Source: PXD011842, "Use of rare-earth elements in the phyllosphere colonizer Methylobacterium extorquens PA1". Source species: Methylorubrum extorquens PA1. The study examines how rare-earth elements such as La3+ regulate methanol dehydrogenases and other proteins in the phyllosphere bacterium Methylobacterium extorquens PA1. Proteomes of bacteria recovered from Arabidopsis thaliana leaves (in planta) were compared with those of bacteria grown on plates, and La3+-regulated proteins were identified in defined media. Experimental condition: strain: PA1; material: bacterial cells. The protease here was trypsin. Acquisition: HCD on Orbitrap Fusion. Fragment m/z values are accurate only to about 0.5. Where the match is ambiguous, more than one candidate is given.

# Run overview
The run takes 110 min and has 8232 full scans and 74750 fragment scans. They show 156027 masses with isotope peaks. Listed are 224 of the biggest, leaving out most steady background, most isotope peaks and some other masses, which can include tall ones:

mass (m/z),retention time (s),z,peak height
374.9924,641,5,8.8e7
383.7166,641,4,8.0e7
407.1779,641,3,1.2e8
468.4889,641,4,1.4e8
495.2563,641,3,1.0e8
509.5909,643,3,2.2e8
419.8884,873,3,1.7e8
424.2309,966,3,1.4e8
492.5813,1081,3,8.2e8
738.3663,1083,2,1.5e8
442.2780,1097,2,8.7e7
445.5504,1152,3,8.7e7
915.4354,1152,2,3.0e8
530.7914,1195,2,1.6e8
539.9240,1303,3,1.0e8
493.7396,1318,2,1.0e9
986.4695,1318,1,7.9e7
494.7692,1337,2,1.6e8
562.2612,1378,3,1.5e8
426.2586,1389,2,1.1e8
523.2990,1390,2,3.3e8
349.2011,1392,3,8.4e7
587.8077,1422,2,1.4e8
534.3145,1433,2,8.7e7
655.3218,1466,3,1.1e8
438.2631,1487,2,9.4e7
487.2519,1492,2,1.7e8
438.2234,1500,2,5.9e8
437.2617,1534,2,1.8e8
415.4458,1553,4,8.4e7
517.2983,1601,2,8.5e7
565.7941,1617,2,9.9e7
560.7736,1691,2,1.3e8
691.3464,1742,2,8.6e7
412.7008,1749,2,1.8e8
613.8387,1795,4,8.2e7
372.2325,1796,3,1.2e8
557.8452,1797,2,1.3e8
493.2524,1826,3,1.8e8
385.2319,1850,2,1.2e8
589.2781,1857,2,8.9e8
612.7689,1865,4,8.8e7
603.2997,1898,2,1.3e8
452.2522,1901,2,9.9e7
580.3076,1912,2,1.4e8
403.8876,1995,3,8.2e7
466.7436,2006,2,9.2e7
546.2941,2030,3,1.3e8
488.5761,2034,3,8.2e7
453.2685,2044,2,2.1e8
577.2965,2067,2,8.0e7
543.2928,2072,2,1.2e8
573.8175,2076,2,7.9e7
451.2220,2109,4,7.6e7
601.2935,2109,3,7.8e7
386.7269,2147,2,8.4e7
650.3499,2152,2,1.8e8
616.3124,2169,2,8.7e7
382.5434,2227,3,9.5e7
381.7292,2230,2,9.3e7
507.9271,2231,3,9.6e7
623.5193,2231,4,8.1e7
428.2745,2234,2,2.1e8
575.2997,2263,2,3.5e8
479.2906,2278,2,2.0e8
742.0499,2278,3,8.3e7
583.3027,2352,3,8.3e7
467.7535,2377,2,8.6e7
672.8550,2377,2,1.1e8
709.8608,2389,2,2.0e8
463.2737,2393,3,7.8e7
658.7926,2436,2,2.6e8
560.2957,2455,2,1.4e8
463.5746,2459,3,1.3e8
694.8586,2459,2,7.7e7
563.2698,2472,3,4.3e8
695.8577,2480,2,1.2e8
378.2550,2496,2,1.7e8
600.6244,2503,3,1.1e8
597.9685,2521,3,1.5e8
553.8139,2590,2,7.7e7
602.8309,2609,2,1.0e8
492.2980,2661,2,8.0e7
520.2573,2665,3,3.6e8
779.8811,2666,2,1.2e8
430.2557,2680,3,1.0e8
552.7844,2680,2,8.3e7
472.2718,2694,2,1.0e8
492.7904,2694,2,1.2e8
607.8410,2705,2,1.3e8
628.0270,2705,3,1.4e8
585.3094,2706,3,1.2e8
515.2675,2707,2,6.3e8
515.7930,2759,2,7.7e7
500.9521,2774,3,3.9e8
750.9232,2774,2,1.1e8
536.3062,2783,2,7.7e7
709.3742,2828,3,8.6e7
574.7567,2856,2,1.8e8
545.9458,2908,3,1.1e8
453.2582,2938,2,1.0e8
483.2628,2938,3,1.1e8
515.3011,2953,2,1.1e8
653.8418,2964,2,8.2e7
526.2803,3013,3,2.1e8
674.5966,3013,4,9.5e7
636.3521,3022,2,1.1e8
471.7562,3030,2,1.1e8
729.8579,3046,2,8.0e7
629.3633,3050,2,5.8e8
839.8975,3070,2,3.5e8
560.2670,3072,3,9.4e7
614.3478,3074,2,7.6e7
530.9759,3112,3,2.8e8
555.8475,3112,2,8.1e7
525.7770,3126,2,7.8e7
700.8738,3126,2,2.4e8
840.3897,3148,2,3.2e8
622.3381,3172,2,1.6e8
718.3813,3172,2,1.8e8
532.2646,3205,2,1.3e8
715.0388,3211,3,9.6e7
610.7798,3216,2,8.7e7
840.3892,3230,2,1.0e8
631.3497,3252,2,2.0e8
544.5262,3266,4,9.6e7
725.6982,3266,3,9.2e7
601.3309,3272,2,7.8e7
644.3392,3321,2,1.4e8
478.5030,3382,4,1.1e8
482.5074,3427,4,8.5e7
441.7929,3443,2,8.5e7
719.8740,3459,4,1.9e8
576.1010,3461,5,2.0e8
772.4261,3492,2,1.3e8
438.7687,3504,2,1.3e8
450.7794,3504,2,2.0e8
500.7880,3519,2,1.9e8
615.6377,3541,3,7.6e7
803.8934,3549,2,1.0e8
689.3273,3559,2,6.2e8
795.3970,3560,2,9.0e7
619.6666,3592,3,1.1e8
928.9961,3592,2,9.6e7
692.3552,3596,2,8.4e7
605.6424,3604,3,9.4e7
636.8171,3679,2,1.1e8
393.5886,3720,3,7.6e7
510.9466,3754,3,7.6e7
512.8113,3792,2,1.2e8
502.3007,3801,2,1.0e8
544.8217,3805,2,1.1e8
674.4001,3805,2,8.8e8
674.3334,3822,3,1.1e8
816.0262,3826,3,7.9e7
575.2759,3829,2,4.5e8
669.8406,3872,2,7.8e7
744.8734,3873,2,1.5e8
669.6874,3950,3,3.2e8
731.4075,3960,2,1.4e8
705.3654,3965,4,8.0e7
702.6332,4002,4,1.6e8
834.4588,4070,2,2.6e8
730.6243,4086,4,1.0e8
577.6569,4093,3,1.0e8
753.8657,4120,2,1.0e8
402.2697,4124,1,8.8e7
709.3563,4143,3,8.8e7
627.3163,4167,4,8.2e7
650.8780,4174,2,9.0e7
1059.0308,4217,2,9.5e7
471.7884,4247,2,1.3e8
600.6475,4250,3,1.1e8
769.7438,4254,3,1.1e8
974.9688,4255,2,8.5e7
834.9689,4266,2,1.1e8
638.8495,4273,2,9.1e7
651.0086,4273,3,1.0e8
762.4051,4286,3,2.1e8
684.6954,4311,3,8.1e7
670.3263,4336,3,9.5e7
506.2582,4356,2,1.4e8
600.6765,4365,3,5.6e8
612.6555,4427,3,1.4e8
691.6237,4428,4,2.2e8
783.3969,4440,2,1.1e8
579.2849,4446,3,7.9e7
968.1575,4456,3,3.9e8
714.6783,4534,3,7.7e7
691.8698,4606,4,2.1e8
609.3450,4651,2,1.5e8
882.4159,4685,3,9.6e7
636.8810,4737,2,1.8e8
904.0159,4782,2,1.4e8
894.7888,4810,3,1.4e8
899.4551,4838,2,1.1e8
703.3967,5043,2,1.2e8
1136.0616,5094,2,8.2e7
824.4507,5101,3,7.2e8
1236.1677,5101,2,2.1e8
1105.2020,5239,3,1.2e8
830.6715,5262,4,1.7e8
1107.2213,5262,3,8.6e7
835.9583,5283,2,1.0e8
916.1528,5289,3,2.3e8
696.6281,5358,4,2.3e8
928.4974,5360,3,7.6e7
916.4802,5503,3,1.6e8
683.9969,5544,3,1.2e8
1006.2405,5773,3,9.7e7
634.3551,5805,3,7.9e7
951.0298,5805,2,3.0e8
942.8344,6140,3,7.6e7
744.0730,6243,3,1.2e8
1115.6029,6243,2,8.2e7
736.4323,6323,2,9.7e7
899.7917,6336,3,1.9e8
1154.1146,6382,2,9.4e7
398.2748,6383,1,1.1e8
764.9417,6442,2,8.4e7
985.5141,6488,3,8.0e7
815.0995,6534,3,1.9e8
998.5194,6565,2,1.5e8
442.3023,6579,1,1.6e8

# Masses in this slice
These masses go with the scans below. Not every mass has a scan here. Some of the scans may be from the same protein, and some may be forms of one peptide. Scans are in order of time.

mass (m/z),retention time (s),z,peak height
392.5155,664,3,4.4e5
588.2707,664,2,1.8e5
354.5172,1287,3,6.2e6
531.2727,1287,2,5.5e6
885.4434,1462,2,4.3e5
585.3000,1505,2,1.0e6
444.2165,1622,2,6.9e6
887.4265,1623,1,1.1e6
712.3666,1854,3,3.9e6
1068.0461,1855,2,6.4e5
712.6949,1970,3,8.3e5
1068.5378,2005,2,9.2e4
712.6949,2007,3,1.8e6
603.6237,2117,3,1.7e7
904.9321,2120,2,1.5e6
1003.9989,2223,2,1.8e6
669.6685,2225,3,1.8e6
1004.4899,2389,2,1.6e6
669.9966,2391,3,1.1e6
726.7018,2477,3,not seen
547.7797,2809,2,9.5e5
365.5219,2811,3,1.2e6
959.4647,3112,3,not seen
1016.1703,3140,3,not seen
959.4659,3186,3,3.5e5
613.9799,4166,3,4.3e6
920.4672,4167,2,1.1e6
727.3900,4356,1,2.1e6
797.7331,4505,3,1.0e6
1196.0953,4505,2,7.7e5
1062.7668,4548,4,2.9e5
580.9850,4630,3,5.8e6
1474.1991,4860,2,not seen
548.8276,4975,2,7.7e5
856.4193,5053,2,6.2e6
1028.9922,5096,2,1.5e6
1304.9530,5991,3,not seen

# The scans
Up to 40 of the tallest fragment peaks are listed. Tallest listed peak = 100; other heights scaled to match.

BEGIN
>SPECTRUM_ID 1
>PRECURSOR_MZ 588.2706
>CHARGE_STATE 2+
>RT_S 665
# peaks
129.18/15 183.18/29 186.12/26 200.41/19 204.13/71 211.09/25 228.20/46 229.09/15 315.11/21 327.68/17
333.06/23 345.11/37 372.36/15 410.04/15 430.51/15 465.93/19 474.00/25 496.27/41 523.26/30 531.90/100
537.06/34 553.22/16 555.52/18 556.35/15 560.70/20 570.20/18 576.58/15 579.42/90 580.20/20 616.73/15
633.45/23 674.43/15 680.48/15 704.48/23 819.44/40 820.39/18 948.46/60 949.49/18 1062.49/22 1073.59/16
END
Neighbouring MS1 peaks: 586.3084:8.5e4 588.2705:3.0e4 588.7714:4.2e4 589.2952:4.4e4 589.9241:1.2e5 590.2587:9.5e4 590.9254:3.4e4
ID: LNEDAHYEGK
ID confidence: 99%
Source protein: DUF2147 domain-containing protein (KEC54_18765, A0AAX3WAI9, Methylorubrum extorquens)
Assigned peaks:
  204.13 y2
  496.27 y4
  633.45 y5
  704.48 y6
  819.44 y7
  948.46 y8
  1062.49 y9
  531.90 y9++
  228.20 b2
  680.48 b6
  129.18 y1-H2O
  186.12 y2-H2O
  465.93 y8-H2O++
  211.09 b2-NH3
  579.42 parent-H2O++
  820.39 y7 13C
  949.49 y8 13C

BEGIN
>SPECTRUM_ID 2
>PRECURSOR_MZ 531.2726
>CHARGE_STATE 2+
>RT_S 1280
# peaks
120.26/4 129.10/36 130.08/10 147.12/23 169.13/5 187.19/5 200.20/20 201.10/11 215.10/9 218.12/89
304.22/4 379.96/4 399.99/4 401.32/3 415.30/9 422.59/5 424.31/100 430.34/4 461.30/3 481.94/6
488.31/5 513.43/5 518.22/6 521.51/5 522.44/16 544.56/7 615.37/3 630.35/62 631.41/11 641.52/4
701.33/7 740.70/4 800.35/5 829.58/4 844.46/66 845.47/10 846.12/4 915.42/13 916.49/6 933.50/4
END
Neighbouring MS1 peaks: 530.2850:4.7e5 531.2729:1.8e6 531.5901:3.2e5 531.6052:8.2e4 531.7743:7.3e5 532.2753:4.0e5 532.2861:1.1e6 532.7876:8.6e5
ID: VDFRNPDAK
ID confidence: 99%
Source protein: DUF2147 domain-containing protein (KEC54_18765, A0AAX3WAI9, Methylorubrum extorquens)
Assigned peaks:
  147.12 y1
  218.12 y2
  430.34 y4
  424.31 y7++
  481.94 y8++
  215.10 b2
  518.22 b4
  844.46 b7
  915.42 b8
  129.10 y1-H2O
  200.20 y2-H2O
  829.58 y7-H2O
  415.30 y7-H2O++
  615.37 b5-NH3
  187.19 a2
  701.33 a6
  522.44 parent-H2O++
  845.47 b7 13C
  916.49 b8 13C

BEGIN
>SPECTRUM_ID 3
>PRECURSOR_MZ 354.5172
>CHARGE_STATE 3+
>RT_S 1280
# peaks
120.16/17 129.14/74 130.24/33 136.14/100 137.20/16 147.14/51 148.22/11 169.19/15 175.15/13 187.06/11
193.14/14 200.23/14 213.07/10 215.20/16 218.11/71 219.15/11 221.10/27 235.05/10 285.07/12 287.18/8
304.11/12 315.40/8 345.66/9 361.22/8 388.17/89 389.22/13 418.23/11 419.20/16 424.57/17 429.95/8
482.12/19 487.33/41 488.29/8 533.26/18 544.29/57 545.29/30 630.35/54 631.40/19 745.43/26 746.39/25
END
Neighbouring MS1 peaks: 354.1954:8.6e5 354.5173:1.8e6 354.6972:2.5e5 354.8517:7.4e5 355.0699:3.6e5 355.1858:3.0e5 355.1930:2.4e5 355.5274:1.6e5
Same neutral mass as scan 2, in a different charge state and at about the same time. Recurring here: that scan's b2, y1, y2, y7++ and y8++.
ID: VDFRNPDAK
ID confidence: 99%
Source protein: DUF2147 domain-containing protein (KEC54_18765, A0AAX3WAI9, Methylorubrum extorquens)
Assigned peaks:
  147.14 y1
  218.11 y2
  544.29 y5
  424.57 y7++
  482.12 y8++
  215.20 b2
  129.14 y1-H2O
  200.23 y2-H2O
  187.06 a2
  120.16 immonium F

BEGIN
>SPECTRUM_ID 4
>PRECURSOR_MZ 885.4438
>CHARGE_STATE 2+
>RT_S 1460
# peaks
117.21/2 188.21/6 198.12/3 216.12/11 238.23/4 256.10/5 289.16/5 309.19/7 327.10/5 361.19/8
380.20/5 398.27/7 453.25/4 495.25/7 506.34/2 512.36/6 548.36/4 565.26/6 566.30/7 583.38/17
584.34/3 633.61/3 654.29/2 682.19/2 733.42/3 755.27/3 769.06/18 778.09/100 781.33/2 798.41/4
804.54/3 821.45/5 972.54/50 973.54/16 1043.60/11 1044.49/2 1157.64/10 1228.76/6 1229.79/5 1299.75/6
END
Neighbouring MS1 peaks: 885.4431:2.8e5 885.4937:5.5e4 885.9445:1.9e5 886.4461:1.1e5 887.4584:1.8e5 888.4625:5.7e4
ID: (+57.02)-SAPGTAANAPAATGSAGAAAK
ID confidence: 35%
Next best: other (prob. 65%)
Source protein: DUF2147 domain-containing protein (KEC54_18765, A0AAX3WAI9, Methylorubrum extorquens), if the peptide is right
Assigned peaks:
  289.16 y3
  733.42 y9
  972.54 y12
  1043.60 y13
  1157.64 y14
  1228.76 y15
  1299.75 y16
  778.09 y19++
  216.12 b2
  798.41 b9
  769.06 y19-H2O++
  198.12 b2-H2O
  453.25 b5-H2O
  781.33 b9-NH3
  117.21 a1
  188.21 a2
  973.54 y12 13C
  1044.49 y13 13C
  1229.79 y15 13C

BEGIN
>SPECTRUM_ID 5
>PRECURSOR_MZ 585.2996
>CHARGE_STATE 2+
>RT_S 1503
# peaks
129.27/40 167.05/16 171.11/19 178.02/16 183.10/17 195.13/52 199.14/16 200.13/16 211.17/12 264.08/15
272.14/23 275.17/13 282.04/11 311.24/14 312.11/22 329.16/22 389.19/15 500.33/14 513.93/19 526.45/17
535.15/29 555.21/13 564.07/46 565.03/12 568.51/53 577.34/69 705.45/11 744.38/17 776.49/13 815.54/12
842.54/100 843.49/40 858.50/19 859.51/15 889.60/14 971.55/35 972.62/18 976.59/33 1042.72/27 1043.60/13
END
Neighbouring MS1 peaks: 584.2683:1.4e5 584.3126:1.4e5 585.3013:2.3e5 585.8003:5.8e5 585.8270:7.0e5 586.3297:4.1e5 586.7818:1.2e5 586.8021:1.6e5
ID: TPLNDEGK(+43.01)PR
ID confidence: 85%
Next best: other (prob. 15%)
Source protein: DUF2147 domain-containing protein (KEC54_18765, A0AAX3WAI9, Methylorubrum extorquens)
Assigned peaks:
  272.14 y2
  500.33 y4
  744.38 y6
  858.50 y7
  971.55 y8
  199.14 b2
  312.11 b3
  171.11 a2
  972.62 y8 13C

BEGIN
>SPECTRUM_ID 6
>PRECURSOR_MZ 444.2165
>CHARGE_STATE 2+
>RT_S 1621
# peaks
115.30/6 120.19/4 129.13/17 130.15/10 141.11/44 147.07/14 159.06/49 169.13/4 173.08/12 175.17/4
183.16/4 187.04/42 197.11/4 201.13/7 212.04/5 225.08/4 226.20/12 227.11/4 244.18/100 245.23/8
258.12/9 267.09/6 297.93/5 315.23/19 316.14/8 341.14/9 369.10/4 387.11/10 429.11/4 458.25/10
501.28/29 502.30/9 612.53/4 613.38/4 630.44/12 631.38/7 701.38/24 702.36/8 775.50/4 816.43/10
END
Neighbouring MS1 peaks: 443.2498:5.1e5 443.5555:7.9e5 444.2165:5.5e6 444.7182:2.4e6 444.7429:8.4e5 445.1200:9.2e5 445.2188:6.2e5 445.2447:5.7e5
ID: ADAEWAPK
ID confidence: 99%
Source protein: DUF2147 domain-containing protein (KEC54_18765, A0AAX3WAI9, Methylorubrum extorquens)
Assigned peaks:
  147.07 y1
  244.18 y2
  315.23 y3
  501.28 y4
  630.44 y5
  701.38 y6
  816.43 y7
  187.04 b2
  258.12 b3
  387.11 b4
  129.13 y1-H2O
  226.20 y2-H2O
  169.13 b2-H2O
  369.10 b4-H2O
  502.30 y4 13C
  702.36 y6 13C

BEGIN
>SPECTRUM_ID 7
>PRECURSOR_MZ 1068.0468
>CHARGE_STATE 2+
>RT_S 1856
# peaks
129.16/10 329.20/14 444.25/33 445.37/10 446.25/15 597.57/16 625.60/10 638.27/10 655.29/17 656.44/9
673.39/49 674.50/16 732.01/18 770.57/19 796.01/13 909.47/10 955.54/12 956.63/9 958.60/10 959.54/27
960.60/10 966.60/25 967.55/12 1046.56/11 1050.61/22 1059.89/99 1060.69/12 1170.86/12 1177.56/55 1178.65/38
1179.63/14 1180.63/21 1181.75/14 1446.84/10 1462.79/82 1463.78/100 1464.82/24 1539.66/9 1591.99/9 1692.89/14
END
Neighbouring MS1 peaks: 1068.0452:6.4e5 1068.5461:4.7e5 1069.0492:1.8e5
ID: KVTDTQPGQLTGPTNGPNGPR
ID confidence: 99%
Source protein: DUF2147 domain-containing protein (KEC54_18765, A0AAX3WAI9, Methylorubrum extorquens)
Assigned peaks:
  909.47 y9
  966.60 y10
  1180.63 y12
  1462.79 y15
  732.01 y15++
  796.01 y16++
  444.25 b4
  673.39 b6
  770.57 b7
  955.54 b9
  1692.89 b17
  655.29 b6-H2O
  1050.61 b10-H2O
  329.20 y3 or b3
  1059.89 parent-NH3++
  445.37 b4 13C
  674.50 b6 13C
  956.63 b9 13C
  967.55 y10 13C
  1181.75 y12 13C

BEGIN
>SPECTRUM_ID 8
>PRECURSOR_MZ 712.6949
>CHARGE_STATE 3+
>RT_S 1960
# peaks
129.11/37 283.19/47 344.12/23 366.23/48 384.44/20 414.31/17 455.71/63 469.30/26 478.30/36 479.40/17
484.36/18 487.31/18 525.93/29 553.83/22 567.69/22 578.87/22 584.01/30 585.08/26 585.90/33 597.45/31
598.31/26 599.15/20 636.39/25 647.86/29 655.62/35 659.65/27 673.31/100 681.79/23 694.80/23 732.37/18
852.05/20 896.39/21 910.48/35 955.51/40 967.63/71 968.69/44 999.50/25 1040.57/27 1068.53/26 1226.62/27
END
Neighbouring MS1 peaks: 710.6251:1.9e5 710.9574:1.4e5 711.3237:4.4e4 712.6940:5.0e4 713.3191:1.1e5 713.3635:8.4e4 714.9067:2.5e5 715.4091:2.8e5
Relative to scan 7, the neutral mass is about 0.98 Da heavier. Shared peaks include scan 7's b6, b9 and y15++.
ID: KVTDTQPGQLTGPTN(+0.98)GPNGPR
ID confidence: 50%
Next best: KVTDTQPGQLTGPTNGPN(+0.98)GPR (prob. 30%); other (prob. 20%)
Source protein: DUF2147 domain-containing protein (KEC54_18765, A0AAX3WAI9, Methylorubrum extorquens)
Assigned peaks under the best match:
  597.45 y6
  910.48 y9
  455.71 y9++
  967.63 y10
  484.36 y10++
  655.62 y13++
  732.37 y15++
  673.31 b6
  414.31 b8++
  955.51 b9
  478.30 b9++
  1226.62 b12
  525.93 b10-H2O++ or y11-H2O++
  1068.53 y11 or b10
  968.69 y10 13C

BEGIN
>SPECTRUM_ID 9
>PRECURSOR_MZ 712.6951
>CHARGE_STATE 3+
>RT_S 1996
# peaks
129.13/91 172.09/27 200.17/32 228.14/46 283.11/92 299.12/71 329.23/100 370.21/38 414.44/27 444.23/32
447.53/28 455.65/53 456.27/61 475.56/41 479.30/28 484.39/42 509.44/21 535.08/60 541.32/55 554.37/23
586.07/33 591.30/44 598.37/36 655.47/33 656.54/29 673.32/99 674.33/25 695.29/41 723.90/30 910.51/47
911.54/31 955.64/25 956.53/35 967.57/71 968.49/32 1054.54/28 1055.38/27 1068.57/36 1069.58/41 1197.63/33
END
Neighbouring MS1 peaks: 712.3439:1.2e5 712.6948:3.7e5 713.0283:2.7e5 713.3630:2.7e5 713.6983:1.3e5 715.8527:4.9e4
ID: KVTDTQPGQLTGPTNGPN(+0.98)GPR
ID confidence: 98%
Source protein: DUF2147 domain-containing protein (KEC54_18765, A0AAX3WAI9, Methylorubrum extorquens)
Assigned peaks:
  444.23 y4
  541.32 y5
  598.37 y6
  910.51 y9
  967.57 y10
  484.39 y10++
  591.30 y12++
  655.47 y13++
  228.14 b2
  673.32 b6
  414.44 b8++
  200.17 a2
  329.23 y3 or b3
  535.08 y11++ or b10++
  1068.57 y11 or b10
  674.33 b6 13C
  911.54 y9 13C
  968.49 y10 13C

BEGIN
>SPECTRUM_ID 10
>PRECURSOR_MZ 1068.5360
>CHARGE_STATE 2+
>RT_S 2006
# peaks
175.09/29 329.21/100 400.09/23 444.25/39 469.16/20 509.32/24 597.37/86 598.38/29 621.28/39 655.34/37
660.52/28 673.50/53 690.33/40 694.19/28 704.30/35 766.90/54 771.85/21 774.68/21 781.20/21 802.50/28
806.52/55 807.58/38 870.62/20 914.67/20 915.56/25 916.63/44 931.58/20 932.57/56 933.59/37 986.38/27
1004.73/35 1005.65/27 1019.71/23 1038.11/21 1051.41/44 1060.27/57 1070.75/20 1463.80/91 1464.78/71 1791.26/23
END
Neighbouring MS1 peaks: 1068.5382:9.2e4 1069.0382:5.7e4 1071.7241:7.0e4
ID: KVTDTQPGQLTGPTN(+0.98)GPNGPR
ID confidence: 60%
Next best: KVTDTQPGQLTGPTNGPN(+0.98)GPR (prob. 15%); other (prob. 25%)
Source protein: DUF2147 domain-containing protein (KEC54_18765, A0AAX3WAI9, Methylorubrum extorquens), if the peptide is right
Assigned peaks under the best match:
  175.09 y1
  597.37 y6
  1463.80 y15
  1004.73 y20++
  444.25 b4
  673.50 b6
  329.21 y3 or b3
  655.34 b6-H2O or y13++
  598.38 y6 13C
  1464.78 y15 13C

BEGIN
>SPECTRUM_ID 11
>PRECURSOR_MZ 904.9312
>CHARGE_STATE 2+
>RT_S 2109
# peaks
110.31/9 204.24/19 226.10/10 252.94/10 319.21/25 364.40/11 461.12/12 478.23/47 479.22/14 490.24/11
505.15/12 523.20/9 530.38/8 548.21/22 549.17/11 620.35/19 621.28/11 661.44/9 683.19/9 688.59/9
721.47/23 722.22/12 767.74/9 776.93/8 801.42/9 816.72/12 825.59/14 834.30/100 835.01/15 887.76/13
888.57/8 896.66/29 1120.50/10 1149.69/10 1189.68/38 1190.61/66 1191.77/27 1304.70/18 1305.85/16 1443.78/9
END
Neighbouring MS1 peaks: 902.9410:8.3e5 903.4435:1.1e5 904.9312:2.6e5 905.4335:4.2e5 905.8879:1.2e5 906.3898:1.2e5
ID: AAPQHDPSGTWLTQDGK
ID confidence: 99%
Source protein: DUF2147 domain-containing protein (KEC54_18765, A0AAX3WAI9, Methylorubrum extorquens)
Assigned peaks:
  204.24 y2
  319.21 y3
  548.21 y5
  661.44 y6
  1189.68 y11
  1304.70 y12
  721.47 y13++
  834.30 y15++
  620.35 b6
  530.38 y5-H2O
  110.31 immonium H
  1305.85 y12 13C

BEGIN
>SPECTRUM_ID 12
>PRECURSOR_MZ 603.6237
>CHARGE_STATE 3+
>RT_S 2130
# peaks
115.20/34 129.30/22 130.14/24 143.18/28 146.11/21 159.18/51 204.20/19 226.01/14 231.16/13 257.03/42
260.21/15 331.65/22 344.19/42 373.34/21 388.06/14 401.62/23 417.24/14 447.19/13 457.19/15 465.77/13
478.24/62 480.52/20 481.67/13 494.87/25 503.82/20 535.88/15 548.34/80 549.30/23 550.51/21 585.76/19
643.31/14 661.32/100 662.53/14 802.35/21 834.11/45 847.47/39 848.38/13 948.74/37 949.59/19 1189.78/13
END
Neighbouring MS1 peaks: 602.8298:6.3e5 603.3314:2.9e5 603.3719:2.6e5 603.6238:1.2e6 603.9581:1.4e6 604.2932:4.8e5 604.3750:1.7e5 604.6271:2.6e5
Same neutral mass as scan 11, in a different charge state and at about the same time. The peaks in common include scan 11's y2, y5, y6, y11 and y15++.
ID: AAPQHDPSGTWLTQDGK
ID confidence: 99%
Source protein: DUF2147 domain-containing protein (KEC54_18765, A0AAX3WAI9, Methylorubrum extorquens)
Assigned peaks:
  204.20 y2
  447.19 y4
  548.34 y5
  661.32 y6
  847.47 y7
  948.74 y8
  1189.78 y11
  834.11 y15++
  143.18 b2
  130.14 y1-NH3
  643.31 y6-H2O
  465.77 y8-H2O++
  115.20 a2
  159.18 immonium W
  549.30 y5 13C
  848.38 y7 13C
  949.59 y8 13C

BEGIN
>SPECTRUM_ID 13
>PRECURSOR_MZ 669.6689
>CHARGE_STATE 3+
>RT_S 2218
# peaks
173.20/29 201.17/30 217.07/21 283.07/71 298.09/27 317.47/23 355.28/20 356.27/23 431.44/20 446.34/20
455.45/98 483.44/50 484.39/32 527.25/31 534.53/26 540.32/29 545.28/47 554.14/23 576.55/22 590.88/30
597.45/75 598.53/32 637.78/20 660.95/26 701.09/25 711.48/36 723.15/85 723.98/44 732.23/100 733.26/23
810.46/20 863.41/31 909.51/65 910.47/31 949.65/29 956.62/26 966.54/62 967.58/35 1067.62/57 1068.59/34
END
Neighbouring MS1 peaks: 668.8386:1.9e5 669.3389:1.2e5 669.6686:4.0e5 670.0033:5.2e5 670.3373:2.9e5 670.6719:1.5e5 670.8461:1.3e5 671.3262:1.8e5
Compared with scan 7, the neutral mass is about 128.09 Da lighter. Recurring here: scan 7's y9, y10 and y15++. Moved by the same mass: scan 7's b6 to 545.28 (b5 here).
ID: VTDTQPGQLTGPTNGPNGPR
ID confidence: 90%
Source protein: DUF2147 domain-containing protein (KEC54_18765, A0AAX3WAI9, Methylorubrum extorquens)
Assigned peaks:
  540.32 y5
  597.45 y6
  711.48 y7
  356.27 y7++
  909.51 y9
  455.45 y9++
  966.54 y10
  1067.62 y11
  534.53 y11++
  590.88 y12++
  732.23 y15++
  201.17 b2
  545.28 b5
  527.25 b5-H2O
  810.46 b8-NH3
  173.20 a2
  910.47 y9 13C
  967.58 y10 13C
  1068.59 y11 13C

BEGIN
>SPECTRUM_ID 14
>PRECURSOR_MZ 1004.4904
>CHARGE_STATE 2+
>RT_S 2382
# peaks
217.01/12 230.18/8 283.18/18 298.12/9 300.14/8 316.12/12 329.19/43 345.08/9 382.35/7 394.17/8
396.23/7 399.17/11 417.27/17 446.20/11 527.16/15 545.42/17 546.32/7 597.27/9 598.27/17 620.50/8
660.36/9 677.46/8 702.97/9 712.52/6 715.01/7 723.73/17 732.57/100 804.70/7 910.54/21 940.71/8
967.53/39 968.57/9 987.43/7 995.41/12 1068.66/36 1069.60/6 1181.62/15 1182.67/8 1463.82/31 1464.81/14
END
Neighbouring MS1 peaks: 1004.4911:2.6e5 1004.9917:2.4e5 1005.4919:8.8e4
Relative to scan 9, the neutral mass is about 128.10 Da lighter. Shared peaks include scan 9's y6, y9 and y10. Shifted by that mass: that scan's b6 to 545.42 (b5 here).
ID: VTDTQPGQLTGPTNGPN(+0.98)GPR
ID confidence: 90%
Next best: VTDTQPGQLTGPTN(+0.98)GPNGPR (prob. 5%)
Source protein: DUF2147 domain-containing protein (KEC54_18765, A0AAX3WAI9, Methylorubrum extorquens)
Assigned peaks under the best match:
  329.19 y3
  598.27 y6
  712.52 y7
  910.54 y9
  967.53 y10
  1068.66 y11
  1181.62 y12
  1463.82 y15
  732.57 y15++
  316.12 b3
  417.27 b4
  545.42 b5
  940.71 b9
  298.12 b3-H2O
  399.17 b4-H2O
  527.16 b5-H2O
  995.41 parent-H2O++
  546.32 b5 13C
  968.57 y10 13C
  1069.60 y11 13C
  1182.67 y12 13C
  1464.81 y15 13C

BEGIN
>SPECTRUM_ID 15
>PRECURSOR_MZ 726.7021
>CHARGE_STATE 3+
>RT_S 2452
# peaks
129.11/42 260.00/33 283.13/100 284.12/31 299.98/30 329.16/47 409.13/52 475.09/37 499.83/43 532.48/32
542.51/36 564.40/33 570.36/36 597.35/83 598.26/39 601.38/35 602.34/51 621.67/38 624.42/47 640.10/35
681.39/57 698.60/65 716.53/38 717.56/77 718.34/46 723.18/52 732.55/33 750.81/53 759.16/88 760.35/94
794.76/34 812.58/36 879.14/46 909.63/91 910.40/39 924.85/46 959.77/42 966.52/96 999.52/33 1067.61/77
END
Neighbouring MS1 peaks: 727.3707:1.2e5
ID: no reliable match

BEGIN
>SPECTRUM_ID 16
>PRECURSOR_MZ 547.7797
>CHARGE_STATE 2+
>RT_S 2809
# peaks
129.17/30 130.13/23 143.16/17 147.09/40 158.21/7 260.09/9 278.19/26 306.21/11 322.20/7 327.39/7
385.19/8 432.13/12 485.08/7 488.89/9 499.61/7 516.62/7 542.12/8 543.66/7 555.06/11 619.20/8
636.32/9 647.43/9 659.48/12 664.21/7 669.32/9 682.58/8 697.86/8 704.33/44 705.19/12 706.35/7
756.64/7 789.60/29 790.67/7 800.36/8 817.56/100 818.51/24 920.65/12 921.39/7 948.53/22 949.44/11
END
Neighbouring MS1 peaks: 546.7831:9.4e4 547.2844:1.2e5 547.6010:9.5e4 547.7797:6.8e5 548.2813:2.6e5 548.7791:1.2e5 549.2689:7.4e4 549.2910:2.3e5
ID: MRDLMGIMK
ID confidence: 99%
Source protein: Nucleoid-associated protein BK022_10135 (BK022_10135, A0A1S1P191, Methylorubrum extorquens)
Assigned peaks:
  147.09 y1
  278.19 y2
  647.43 b5
  704.33 b6
  817.56 b7
  948.53 b8
  129.17 y1-H2O
  385.19 b3-H2O
  800.36 b7-NH3
  260.09 a2 or y2-H2O
  789.60 y7-H2O or a7
  705.19 b6 13C
  818.51 b7 13C
  949.44 b8 13C

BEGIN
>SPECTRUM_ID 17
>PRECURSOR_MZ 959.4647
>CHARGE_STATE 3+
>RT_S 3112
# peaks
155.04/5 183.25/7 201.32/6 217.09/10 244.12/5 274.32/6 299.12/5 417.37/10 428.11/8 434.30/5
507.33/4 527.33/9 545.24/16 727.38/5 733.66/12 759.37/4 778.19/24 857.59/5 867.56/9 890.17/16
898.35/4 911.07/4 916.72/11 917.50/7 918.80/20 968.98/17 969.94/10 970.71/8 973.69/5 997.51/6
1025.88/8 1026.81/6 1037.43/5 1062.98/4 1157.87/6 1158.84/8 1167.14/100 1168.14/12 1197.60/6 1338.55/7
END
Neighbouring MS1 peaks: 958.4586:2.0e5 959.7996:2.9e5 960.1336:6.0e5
ID: VTDTQPGQLTGPTN(+0.98)GPNGPRADAEWAPK
ID confidence: 45%
Next best: VTDTQPGQLTGPTNGPN(+0.98)GPRADAEWAPK (prob. 40%); other (prob. 15%)
Source protein: DUF2147 domain-containing protein (KEC54_18765, A0AAX3WAI9, Methylorubrum extorquens)
Assigned peaks under the best match:
  244.12 y2
  1197.60 y11
  733.66 y14++
  890.17 y17++
  918.80 y18++
  968.98 y19++
  1025.88 y20++
  778.19 y23+++
  201.32 b2
  417.37 b4
  545.24 b5
  1157.87 y23-H2O++
  183.25 b2-H2O
  527.33 b5-H2O

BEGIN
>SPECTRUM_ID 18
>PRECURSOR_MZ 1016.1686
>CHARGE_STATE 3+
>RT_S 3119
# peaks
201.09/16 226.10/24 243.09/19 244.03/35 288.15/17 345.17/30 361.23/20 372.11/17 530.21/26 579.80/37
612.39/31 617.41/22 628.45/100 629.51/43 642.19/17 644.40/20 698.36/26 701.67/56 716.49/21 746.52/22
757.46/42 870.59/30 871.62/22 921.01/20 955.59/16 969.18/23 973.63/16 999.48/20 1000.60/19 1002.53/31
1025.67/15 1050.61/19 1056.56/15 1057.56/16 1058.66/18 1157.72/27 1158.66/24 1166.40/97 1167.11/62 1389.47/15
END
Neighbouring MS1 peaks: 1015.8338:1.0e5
ID: (+43.01)-KVTDTQPGQLTGPTNGPNGPRADAEWAPK
ID confidence: 30%
Next best: K(+43.01)VTDTQPGQLTGPTNGPNGPRADAEWAPK (prob. 5%); other (prob. 65%)
Source protein: DUF2147 domain-containing protein (KEC54_18765, A0AAX3WAI9, Methylorubrum extorquens), if the peptide is right
Assigned peaks under the best match:
  701.67 y6
  1166.40 y23++
  372.11 b3
  716.49 b6
  870.59 b8
  1002.53 b20++
  698.36 b6-H2O
  244.03 y2 or b4++
  612.39 y18+++ or y5-H2O
  871.62 b8 13C

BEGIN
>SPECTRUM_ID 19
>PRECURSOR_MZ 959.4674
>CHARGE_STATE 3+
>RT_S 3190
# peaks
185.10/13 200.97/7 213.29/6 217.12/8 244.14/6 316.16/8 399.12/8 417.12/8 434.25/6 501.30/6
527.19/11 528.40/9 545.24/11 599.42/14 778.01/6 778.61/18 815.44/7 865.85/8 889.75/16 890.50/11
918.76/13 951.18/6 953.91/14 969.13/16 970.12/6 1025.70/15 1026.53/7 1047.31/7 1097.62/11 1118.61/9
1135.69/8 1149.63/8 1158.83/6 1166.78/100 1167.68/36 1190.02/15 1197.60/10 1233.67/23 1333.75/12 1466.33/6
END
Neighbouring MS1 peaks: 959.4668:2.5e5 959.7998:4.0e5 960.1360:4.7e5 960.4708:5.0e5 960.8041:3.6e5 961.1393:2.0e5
Against scan 14, this peptide measures about 868.41 Da heavier. The peaks in common include scan 14's b3, b4 and b5. Shifted by that mass, divided by the ion's charge: that scan's y3 to 1197.60 (y11 here), y15++ to 1166.78 (y23++ here).
ID: VTDTQPGQLTGPTNGPN(+0.98)GPRADAEWAPK
ID confidence: 70%
Next best: VTDTQPGQLTGPTN(+0.98)GPNGPRADAEWAPK (prob. 20%); other (prob. 10%)
Source protein: DUF2147 domain-containing protein (KEC54_18765, A0AAX3WAI9, Methylorubrum extorquens)
Assigned peaks under the best match:
  244.14 y2
  501.30 y4
  1197.60 y11
  599.42 y11++
  889.75 y17++
  918.76 y18++
  969.13 y19++
  1025.70 y20++
  1166.78 y23++
  778.01 y23+++
  200.97 b2
  316.16 b3
  417.12 b4
  545.24 b5
  399.12 b4-H2O
  527.19 b5-H2O

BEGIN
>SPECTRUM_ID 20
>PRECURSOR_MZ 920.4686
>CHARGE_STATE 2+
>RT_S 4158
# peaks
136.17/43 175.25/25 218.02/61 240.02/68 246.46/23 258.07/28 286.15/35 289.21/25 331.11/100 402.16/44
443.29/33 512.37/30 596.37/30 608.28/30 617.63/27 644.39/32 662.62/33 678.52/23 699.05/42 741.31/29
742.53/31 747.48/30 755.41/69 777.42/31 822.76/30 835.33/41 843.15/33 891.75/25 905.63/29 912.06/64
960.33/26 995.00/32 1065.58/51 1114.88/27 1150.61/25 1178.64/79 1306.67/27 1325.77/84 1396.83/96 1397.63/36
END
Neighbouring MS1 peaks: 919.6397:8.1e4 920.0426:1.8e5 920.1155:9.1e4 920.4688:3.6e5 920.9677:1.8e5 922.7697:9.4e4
ID: GC(+57.02)LIAFLC(+57.02)QSQTWKK
ID confidence: 99%
Source protein: DUF2147 domain-containing protein (KEC54_18765, A0AAX3WAI9, Methylorubrum extorquens)
Assigned peaks:
  777.42 y6
  905.63 y7
  1065.58 y8
  1178.64 y9
  1325.77 y10
  1396.83 y11
  699.05 y11++
  755.41 y12++
  218.02 b2
  331.11 b3
  662.62 b6
  1150.61 b10
  443.29 y3-H2O
  644.39 b6-H2O
  747.48 a7
  1397.63 y11 13C

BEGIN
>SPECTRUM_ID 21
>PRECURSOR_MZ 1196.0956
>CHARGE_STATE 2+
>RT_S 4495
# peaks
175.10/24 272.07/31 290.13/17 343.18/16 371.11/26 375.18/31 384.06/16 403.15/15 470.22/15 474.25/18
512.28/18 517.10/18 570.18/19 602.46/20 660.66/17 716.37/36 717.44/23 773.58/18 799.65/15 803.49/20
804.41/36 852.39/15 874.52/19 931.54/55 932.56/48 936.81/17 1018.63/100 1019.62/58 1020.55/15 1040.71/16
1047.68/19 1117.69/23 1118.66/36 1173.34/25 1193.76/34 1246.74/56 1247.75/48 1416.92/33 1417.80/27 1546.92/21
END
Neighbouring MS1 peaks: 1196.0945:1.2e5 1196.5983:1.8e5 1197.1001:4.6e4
ID: MASVQSELEAVEVSGASGGGAVTVR
ID confidence: 99%
Source protein: Nucleoid-associated protein BK022_10135 (BK022_10135, A0A1S1P191, Methylorubrum extorquens)
Assigned peaks:
  375.18 y3
  474.25 y4
  602.46 y6
  803.49 y9
  874.52 y10
  931.54 y11
  1018.63 y12
  1117.69 y13
  1246.74 y14
  1416.92 y16
  773.58 y17++
  290.13 b3
  517.10 b5
  272.07 b3-H2O
  371.11 b4-H2O
  175.10 a2 or y1
  716.37 y8 or b7-NH3
  1019.62 y12 13C
  1247.75 y14 13C
  1417.80 y16 13C

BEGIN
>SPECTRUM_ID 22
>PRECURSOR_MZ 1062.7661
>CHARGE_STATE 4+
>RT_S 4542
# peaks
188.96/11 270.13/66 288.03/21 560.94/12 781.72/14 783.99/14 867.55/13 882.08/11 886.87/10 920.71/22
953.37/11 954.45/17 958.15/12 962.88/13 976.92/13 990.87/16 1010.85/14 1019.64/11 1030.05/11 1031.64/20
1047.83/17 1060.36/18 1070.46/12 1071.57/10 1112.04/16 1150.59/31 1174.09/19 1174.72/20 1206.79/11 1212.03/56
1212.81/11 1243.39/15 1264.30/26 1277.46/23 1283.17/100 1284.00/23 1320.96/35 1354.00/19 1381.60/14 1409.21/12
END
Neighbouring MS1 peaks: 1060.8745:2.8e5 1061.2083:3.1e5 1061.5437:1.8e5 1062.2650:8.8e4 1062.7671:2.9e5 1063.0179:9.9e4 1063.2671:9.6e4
ID: none found

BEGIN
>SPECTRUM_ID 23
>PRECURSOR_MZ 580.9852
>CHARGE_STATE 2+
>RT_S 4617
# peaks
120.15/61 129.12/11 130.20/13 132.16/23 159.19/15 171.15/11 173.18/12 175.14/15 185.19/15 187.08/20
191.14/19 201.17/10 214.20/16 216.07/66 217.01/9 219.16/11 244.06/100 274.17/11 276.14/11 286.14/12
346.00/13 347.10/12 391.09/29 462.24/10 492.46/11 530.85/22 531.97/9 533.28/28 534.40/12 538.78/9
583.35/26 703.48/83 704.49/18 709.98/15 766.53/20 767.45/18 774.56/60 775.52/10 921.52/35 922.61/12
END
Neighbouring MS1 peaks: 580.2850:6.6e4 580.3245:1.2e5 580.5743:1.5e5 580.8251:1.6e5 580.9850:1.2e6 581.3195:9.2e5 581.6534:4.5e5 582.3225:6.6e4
ID: not identified

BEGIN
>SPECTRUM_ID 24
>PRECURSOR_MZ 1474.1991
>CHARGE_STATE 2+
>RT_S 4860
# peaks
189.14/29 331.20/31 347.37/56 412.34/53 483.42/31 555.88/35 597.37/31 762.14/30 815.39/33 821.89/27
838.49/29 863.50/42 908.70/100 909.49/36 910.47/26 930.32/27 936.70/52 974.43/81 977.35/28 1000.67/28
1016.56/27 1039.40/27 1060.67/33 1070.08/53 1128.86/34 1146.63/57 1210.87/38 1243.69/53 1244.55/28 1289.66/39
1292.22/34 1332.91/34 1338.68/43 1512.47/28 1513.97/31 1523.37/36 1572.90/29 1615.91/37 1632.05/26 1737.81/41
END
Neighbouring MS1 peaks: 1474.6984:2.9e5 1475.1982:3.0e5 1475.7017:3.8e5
ID: IYNAEDGKFYDVTVWSDEPEELTVK
ID confidence: 90%
Source protein: DUF2147 domain-containing protein (KEC54_18765, A0AAX3WAI9, Methylorubrum extorquens)
Assigned peaks:
  347.37 y3
  815.39 y7
  1146.63 y10
  1332.91 y11
  1632.05 y14
  1243.69 y21++
  1615.91 b14
  863.50 a8

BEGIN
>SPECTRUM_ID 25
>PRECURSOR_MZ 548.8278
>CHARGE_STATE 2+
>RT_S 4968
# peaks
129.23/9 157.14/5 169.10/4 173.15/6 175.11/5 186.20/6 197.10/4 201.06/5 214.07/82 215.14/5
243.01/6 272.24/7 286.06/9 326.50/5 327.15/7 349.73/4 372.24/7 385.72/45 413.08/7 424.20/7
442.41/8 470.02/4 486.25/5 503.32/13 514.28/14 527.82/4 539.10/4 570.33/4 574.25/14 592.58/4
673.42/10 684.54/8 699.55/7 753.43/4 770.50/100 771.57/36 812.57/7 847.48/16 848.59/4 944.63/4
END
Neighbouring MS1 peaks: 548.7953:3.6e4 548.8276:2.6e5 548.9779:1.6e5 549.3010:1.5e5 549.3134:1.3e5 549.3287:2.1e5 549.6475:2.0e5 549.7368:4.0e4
ID: RGLREGRPR
ID confidence: 35%
Next best: other (prob. 65%)
Source protein: Integrase family protein (Mchl_5317, B7KWK2, Methylorubrum extorquens), if the peptide is right
Assigned peaks:
  175.11 y1
  272.24 y2
  770.50 y6
  385.72 y6++
  442.41 y7++
  214.07 b2
  327.15 b3
  157.14 y1-H2O
  753.43 y6-NH3
  197.10 b2-NH3
  129.23 a1
  186.20 a2
  771.57 y6 13C

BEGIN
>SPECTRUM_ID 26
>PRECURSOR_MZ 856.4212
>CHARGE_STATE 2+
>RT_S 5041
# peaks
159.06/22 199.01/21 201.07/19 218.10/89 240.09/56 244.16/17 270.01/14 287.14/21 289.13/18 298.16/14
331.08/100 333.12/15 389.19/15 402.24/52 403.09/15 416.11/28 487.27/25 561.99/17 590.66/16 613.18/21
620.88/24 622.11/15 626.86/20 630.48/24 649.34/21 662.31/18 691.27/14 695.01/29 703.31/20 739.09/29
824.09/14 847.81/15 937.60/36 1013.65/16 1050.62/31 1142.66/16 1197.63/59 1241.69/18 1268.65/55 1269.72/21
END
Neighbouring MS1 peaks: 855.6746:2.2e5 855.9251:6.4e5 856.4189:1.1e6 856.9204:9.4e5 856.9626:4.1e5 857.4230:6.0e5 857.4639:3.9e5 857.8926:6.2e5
Compared with scan 20, this peptide measures about 128.09 Da lighter. Shared peaks include scan 20's b2, b3 and b6. Moved by the same mass: that scan's y6 to 649.34 (y5 here), y8 to 937.60 (y7 here), y9 to 1050.62 (y8 here), y10 to 1197.63 (y9 here), y11 to 1268.65 (y10 here).
ID: GC(+57.02)LIAFLC(+57.02)QSQTWK
ID confidence: 99%
Source protein: DUF2147 domain-containing protein (KEC54_18765, A0AAX3WAI9, Methylorubrum extorquens)
Assigned peaks:
  333.12 y2
  649.34 y5
  937.60 y7
  1050.62 y8
  1197.63 y9
  1268.65 y10
  218.10 b2
  331.08 b3
  662.31 b6
  739.09 y12-H2O++
  201.07 b2-NH3
  487.27 a5
  159.06 immonium W
  1269.72 y10 13C

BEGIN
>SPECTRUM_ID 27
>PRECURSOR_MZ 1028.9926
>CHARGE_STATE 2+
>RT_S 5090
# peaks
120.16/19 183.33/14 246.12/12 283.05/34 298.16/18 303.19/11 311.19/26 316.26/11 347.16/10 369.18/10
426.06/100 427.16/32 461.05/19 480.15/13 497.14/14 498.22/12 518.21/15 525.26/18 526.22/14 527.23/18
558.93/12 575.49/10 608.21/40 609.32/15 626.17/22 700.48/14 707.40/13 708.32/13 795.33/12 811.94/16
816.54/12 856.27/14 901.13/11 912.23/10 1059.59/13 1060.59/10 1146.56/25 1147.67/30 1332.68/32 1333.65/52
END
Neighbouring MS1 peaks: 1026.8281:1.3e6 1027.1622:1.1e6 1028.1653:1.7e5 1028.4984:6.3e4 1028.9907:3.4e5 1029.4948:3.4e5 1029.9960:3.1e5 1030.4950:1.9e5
Against scan 24, the neutral mass is about 890.41 Da lighter. Shared peaks include scan 24's y3, y10 and y11.
ID: FYDVTVWSDEPEELTVK
ID confidence: 99%
Source protein: DUF2147 domain-containing protein (KEC54_18765, A0AAX3WAI9, Methylorubrum extorquens)
Assigned peaks:
  246.12 y2
  347.16 y3
  1059.59 y9
  1146.56 y10
  1332.68 y11
  816.54 y14++
  311.19 b2
  426.06 b3
  525.26 b4
  626.17 b5
  700.48 y6-H2O
  608.21 b5-H2O
  707.40 b6-H2O
  283.05 a2
  427.16 b3 13C
  609.32 b5-H2O 13C
  1060.59 y9 13C

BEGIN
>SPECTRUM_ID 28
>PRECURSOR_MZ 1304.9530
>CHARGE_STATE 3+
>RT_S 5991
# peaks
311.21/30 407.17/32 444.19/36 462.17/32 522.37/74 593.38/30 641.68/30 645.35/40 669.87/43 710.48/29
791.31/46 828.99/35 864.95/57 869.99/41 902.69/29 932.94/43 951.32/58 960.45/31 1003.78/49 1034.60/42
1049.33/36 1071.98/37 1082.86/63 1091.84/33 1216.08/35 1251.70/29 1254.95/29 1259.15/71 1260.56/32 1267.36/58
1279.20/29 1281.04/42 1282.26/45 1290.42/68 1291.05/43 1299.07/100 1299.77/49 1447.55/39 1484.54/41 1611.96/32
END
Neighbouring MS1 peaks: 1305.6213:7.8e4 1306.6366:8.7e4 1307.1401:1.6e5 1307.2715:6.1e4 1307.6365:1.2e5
ID: unknown

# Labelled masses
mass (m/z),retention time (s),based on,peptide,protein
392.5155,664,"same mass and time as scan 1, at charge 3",LNEDAHYEGK,DUF2147 domain-containing protein (A0AAX3WAI9)
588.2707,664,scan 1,LNEDAHYEGK,DUF2147 domain-containing protein (A0AAX3WAI9)
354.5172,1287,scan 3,VDFRNPDAK,DUF2147 domain-containing protein (A0AAX3WAI9)
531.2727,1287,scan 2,VDFRNPDAK,DUF2147 domain-containing protein (A0AAX3WAI9)
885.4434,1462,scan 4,(+57.02)-SAPGTAANAPAATGSAGAAAK (only a guess),"DUF2147 domain-containing protein (A0AAX3WAI9), if the peptide is right"
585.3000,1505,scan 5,TPLNDEGK(+43.01)PR,DUF2147 domain-containing protein (A0AAX3WAI9)
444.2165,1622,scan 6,ADAEWAPK,DUF2147 domain-containing protein (A0AAX3WAI9)
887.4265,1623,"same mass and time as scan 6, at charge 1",ADAEWAPK,DUF2147 domain-containing protein (A0AAX3WAI9)
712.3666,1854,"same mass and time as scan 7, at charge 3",KVTDTQPGQLTGPTNGPNGPR,DUF2147 domain-containing protein (A0AAX3WAI9)
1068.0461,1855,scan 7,KVTDTQPGQLTGPTNGPNGPR,DUF2147 domain-containing protein (A0AAX3WAI9)
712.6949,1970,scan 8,KVTDTQPGQLTGPTN(+0.98)GPNGPR (site uncertain),DUF2147 domain-containing protein (A0AAX3WAI9)
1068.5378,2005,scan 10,KVTDTQPGQLTGPTN(+0.98)GPNGPR (uncertain),"DUF2147 domain-containing protein (A0AAX3WAI9), if the peptide is right"
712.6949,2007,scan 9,KVTDTQPGQLTGPTNGPN(+0.98)GPR,DUF2147 domain-containing protein (A0AAX3WAI9)
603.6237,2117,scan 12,AAPQHDPSGTWLTQDGK,DUF2147 domain-containing protein (A0AAX3WAI9)
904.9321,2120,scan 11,AAPQHDPSGTWLTQDGK,DUF2147 domain-containing protein (A0AAX3WAI9)
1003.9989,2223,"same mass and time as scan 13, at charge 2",VTDTQPGQLTGPTNGPNGPR,DUF2147 domain-containing protein (A0AAX3WAI9)
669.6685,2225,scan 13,VTDTQPGQLTGPTNGPNGPR,DUF2147 domain-containing protein (A0AAX3WAI9)
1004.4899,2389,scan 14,VTDTQPGQLTGPTNGPN(+0.98)GPR (site uncertain),DUF2147 domain-containing protein (A0AAX3WAI9)
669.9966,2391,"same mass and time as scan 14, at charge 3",VTDTQPGQLTGPTNGPN(+0.98)GPR (site uncertain),DUF2147 domain-containing protein (A0AAX3WAI9)
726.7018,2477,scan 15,unassigned,-
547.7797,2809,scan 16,MRDLMGIMK,Nucleoid-associated protein BK022_10135 (A0A1S1P191)
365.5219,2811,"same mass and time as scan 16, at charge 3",MRDLMGIMK,Nucleoid-associated protein BK022_10135 (A0A1S1P191)
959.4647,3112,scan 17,VTDTQPGQLTGPTN(+0.98)GPNGPRADAEWAPK (site uncertain),DUF2147 domain-containing protein (A0AAX3WAI9)
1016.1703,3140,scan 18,(+43.01)-KVTDTQPGQLTGPTNGPNGPRADAEWAPK (only a guess),"DUF2147 domain-containing protein (A0AAX3WAI9), if the peptide is right"
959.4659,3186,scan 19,VTDTQPGQLTGPTNGPN(+0.98)GPRADAEWAPK (site uncertain),DUF2147 domain-containing protein (A0AAX3WAI9)
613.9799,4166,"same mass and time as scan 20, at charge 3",GC(+57.02)LIAFLC(+57.02)QSQTWKK,DUF2147 domain-containing protein (A0AAX3WAI9)
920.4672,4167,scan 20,GC(+57.02)LIAFLC(+57.02)QSQTWKK,DUF2147 domain-containing protein (A0AAX3WAI9)
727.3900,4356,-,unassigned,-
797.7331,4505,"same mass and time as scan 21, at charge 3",MASVQSELEAVEVSGASGGGAVTVR,Nucleoid-associated protein BK022_10135 (A0A1S1P191)
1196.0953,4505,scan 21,MASVQSELEAVEVSGASGGGAVTVR,Nucleoid-associated protein BK022_10135 (A0A1S1P191)
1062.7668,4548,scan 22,unassigned,-
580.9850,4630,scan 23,unassigned,-
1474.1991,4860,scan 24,IYNAEDGKFYDVTVWSDEPEELTVK,DUF2147 domain-containing protein (A0AAX3WAI9)
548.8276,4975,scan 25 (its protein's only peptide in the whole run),RGLREGRPR (only a guess),"Integrase family protein (B7KWK2), if the peptide is right (rests on one peptide)"
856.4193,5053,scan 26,GC(+57.02)LIAFLC(+57.02)QSQTWK,DUF2147 domain-containing protein (A0AAX3WAI9)
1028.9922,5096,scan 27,FYDVTVWSDEPEELTVK,DUF2147 domain-containing protein (A0AAX3WAI9)
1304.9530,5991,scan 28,unassigned,-

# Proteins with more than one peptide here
- Scans 1, 2, 3, 5, 6, 7, 8, 9, 11, 12, 13, 14, 17, 19, 20, 24, 26 and 27: 12 peptides of DUF2147 domain-containing protein (KEC54_18765, A0AAX3WAI9, Methylorubrum extorquens). These scans cover residues 39-55, 79-97 and 114-191 of its 229 residues. Scans 4, 10 and 18 may belong here too.
- Scans 16 and 21: 2 peptides of Nucleoid-associated protein BK022_10135 (BK022_10135, A0A1S1P191, Methylorubrum extorquens). These scans cover residues 1-9 and 18-42 of its 107 residues.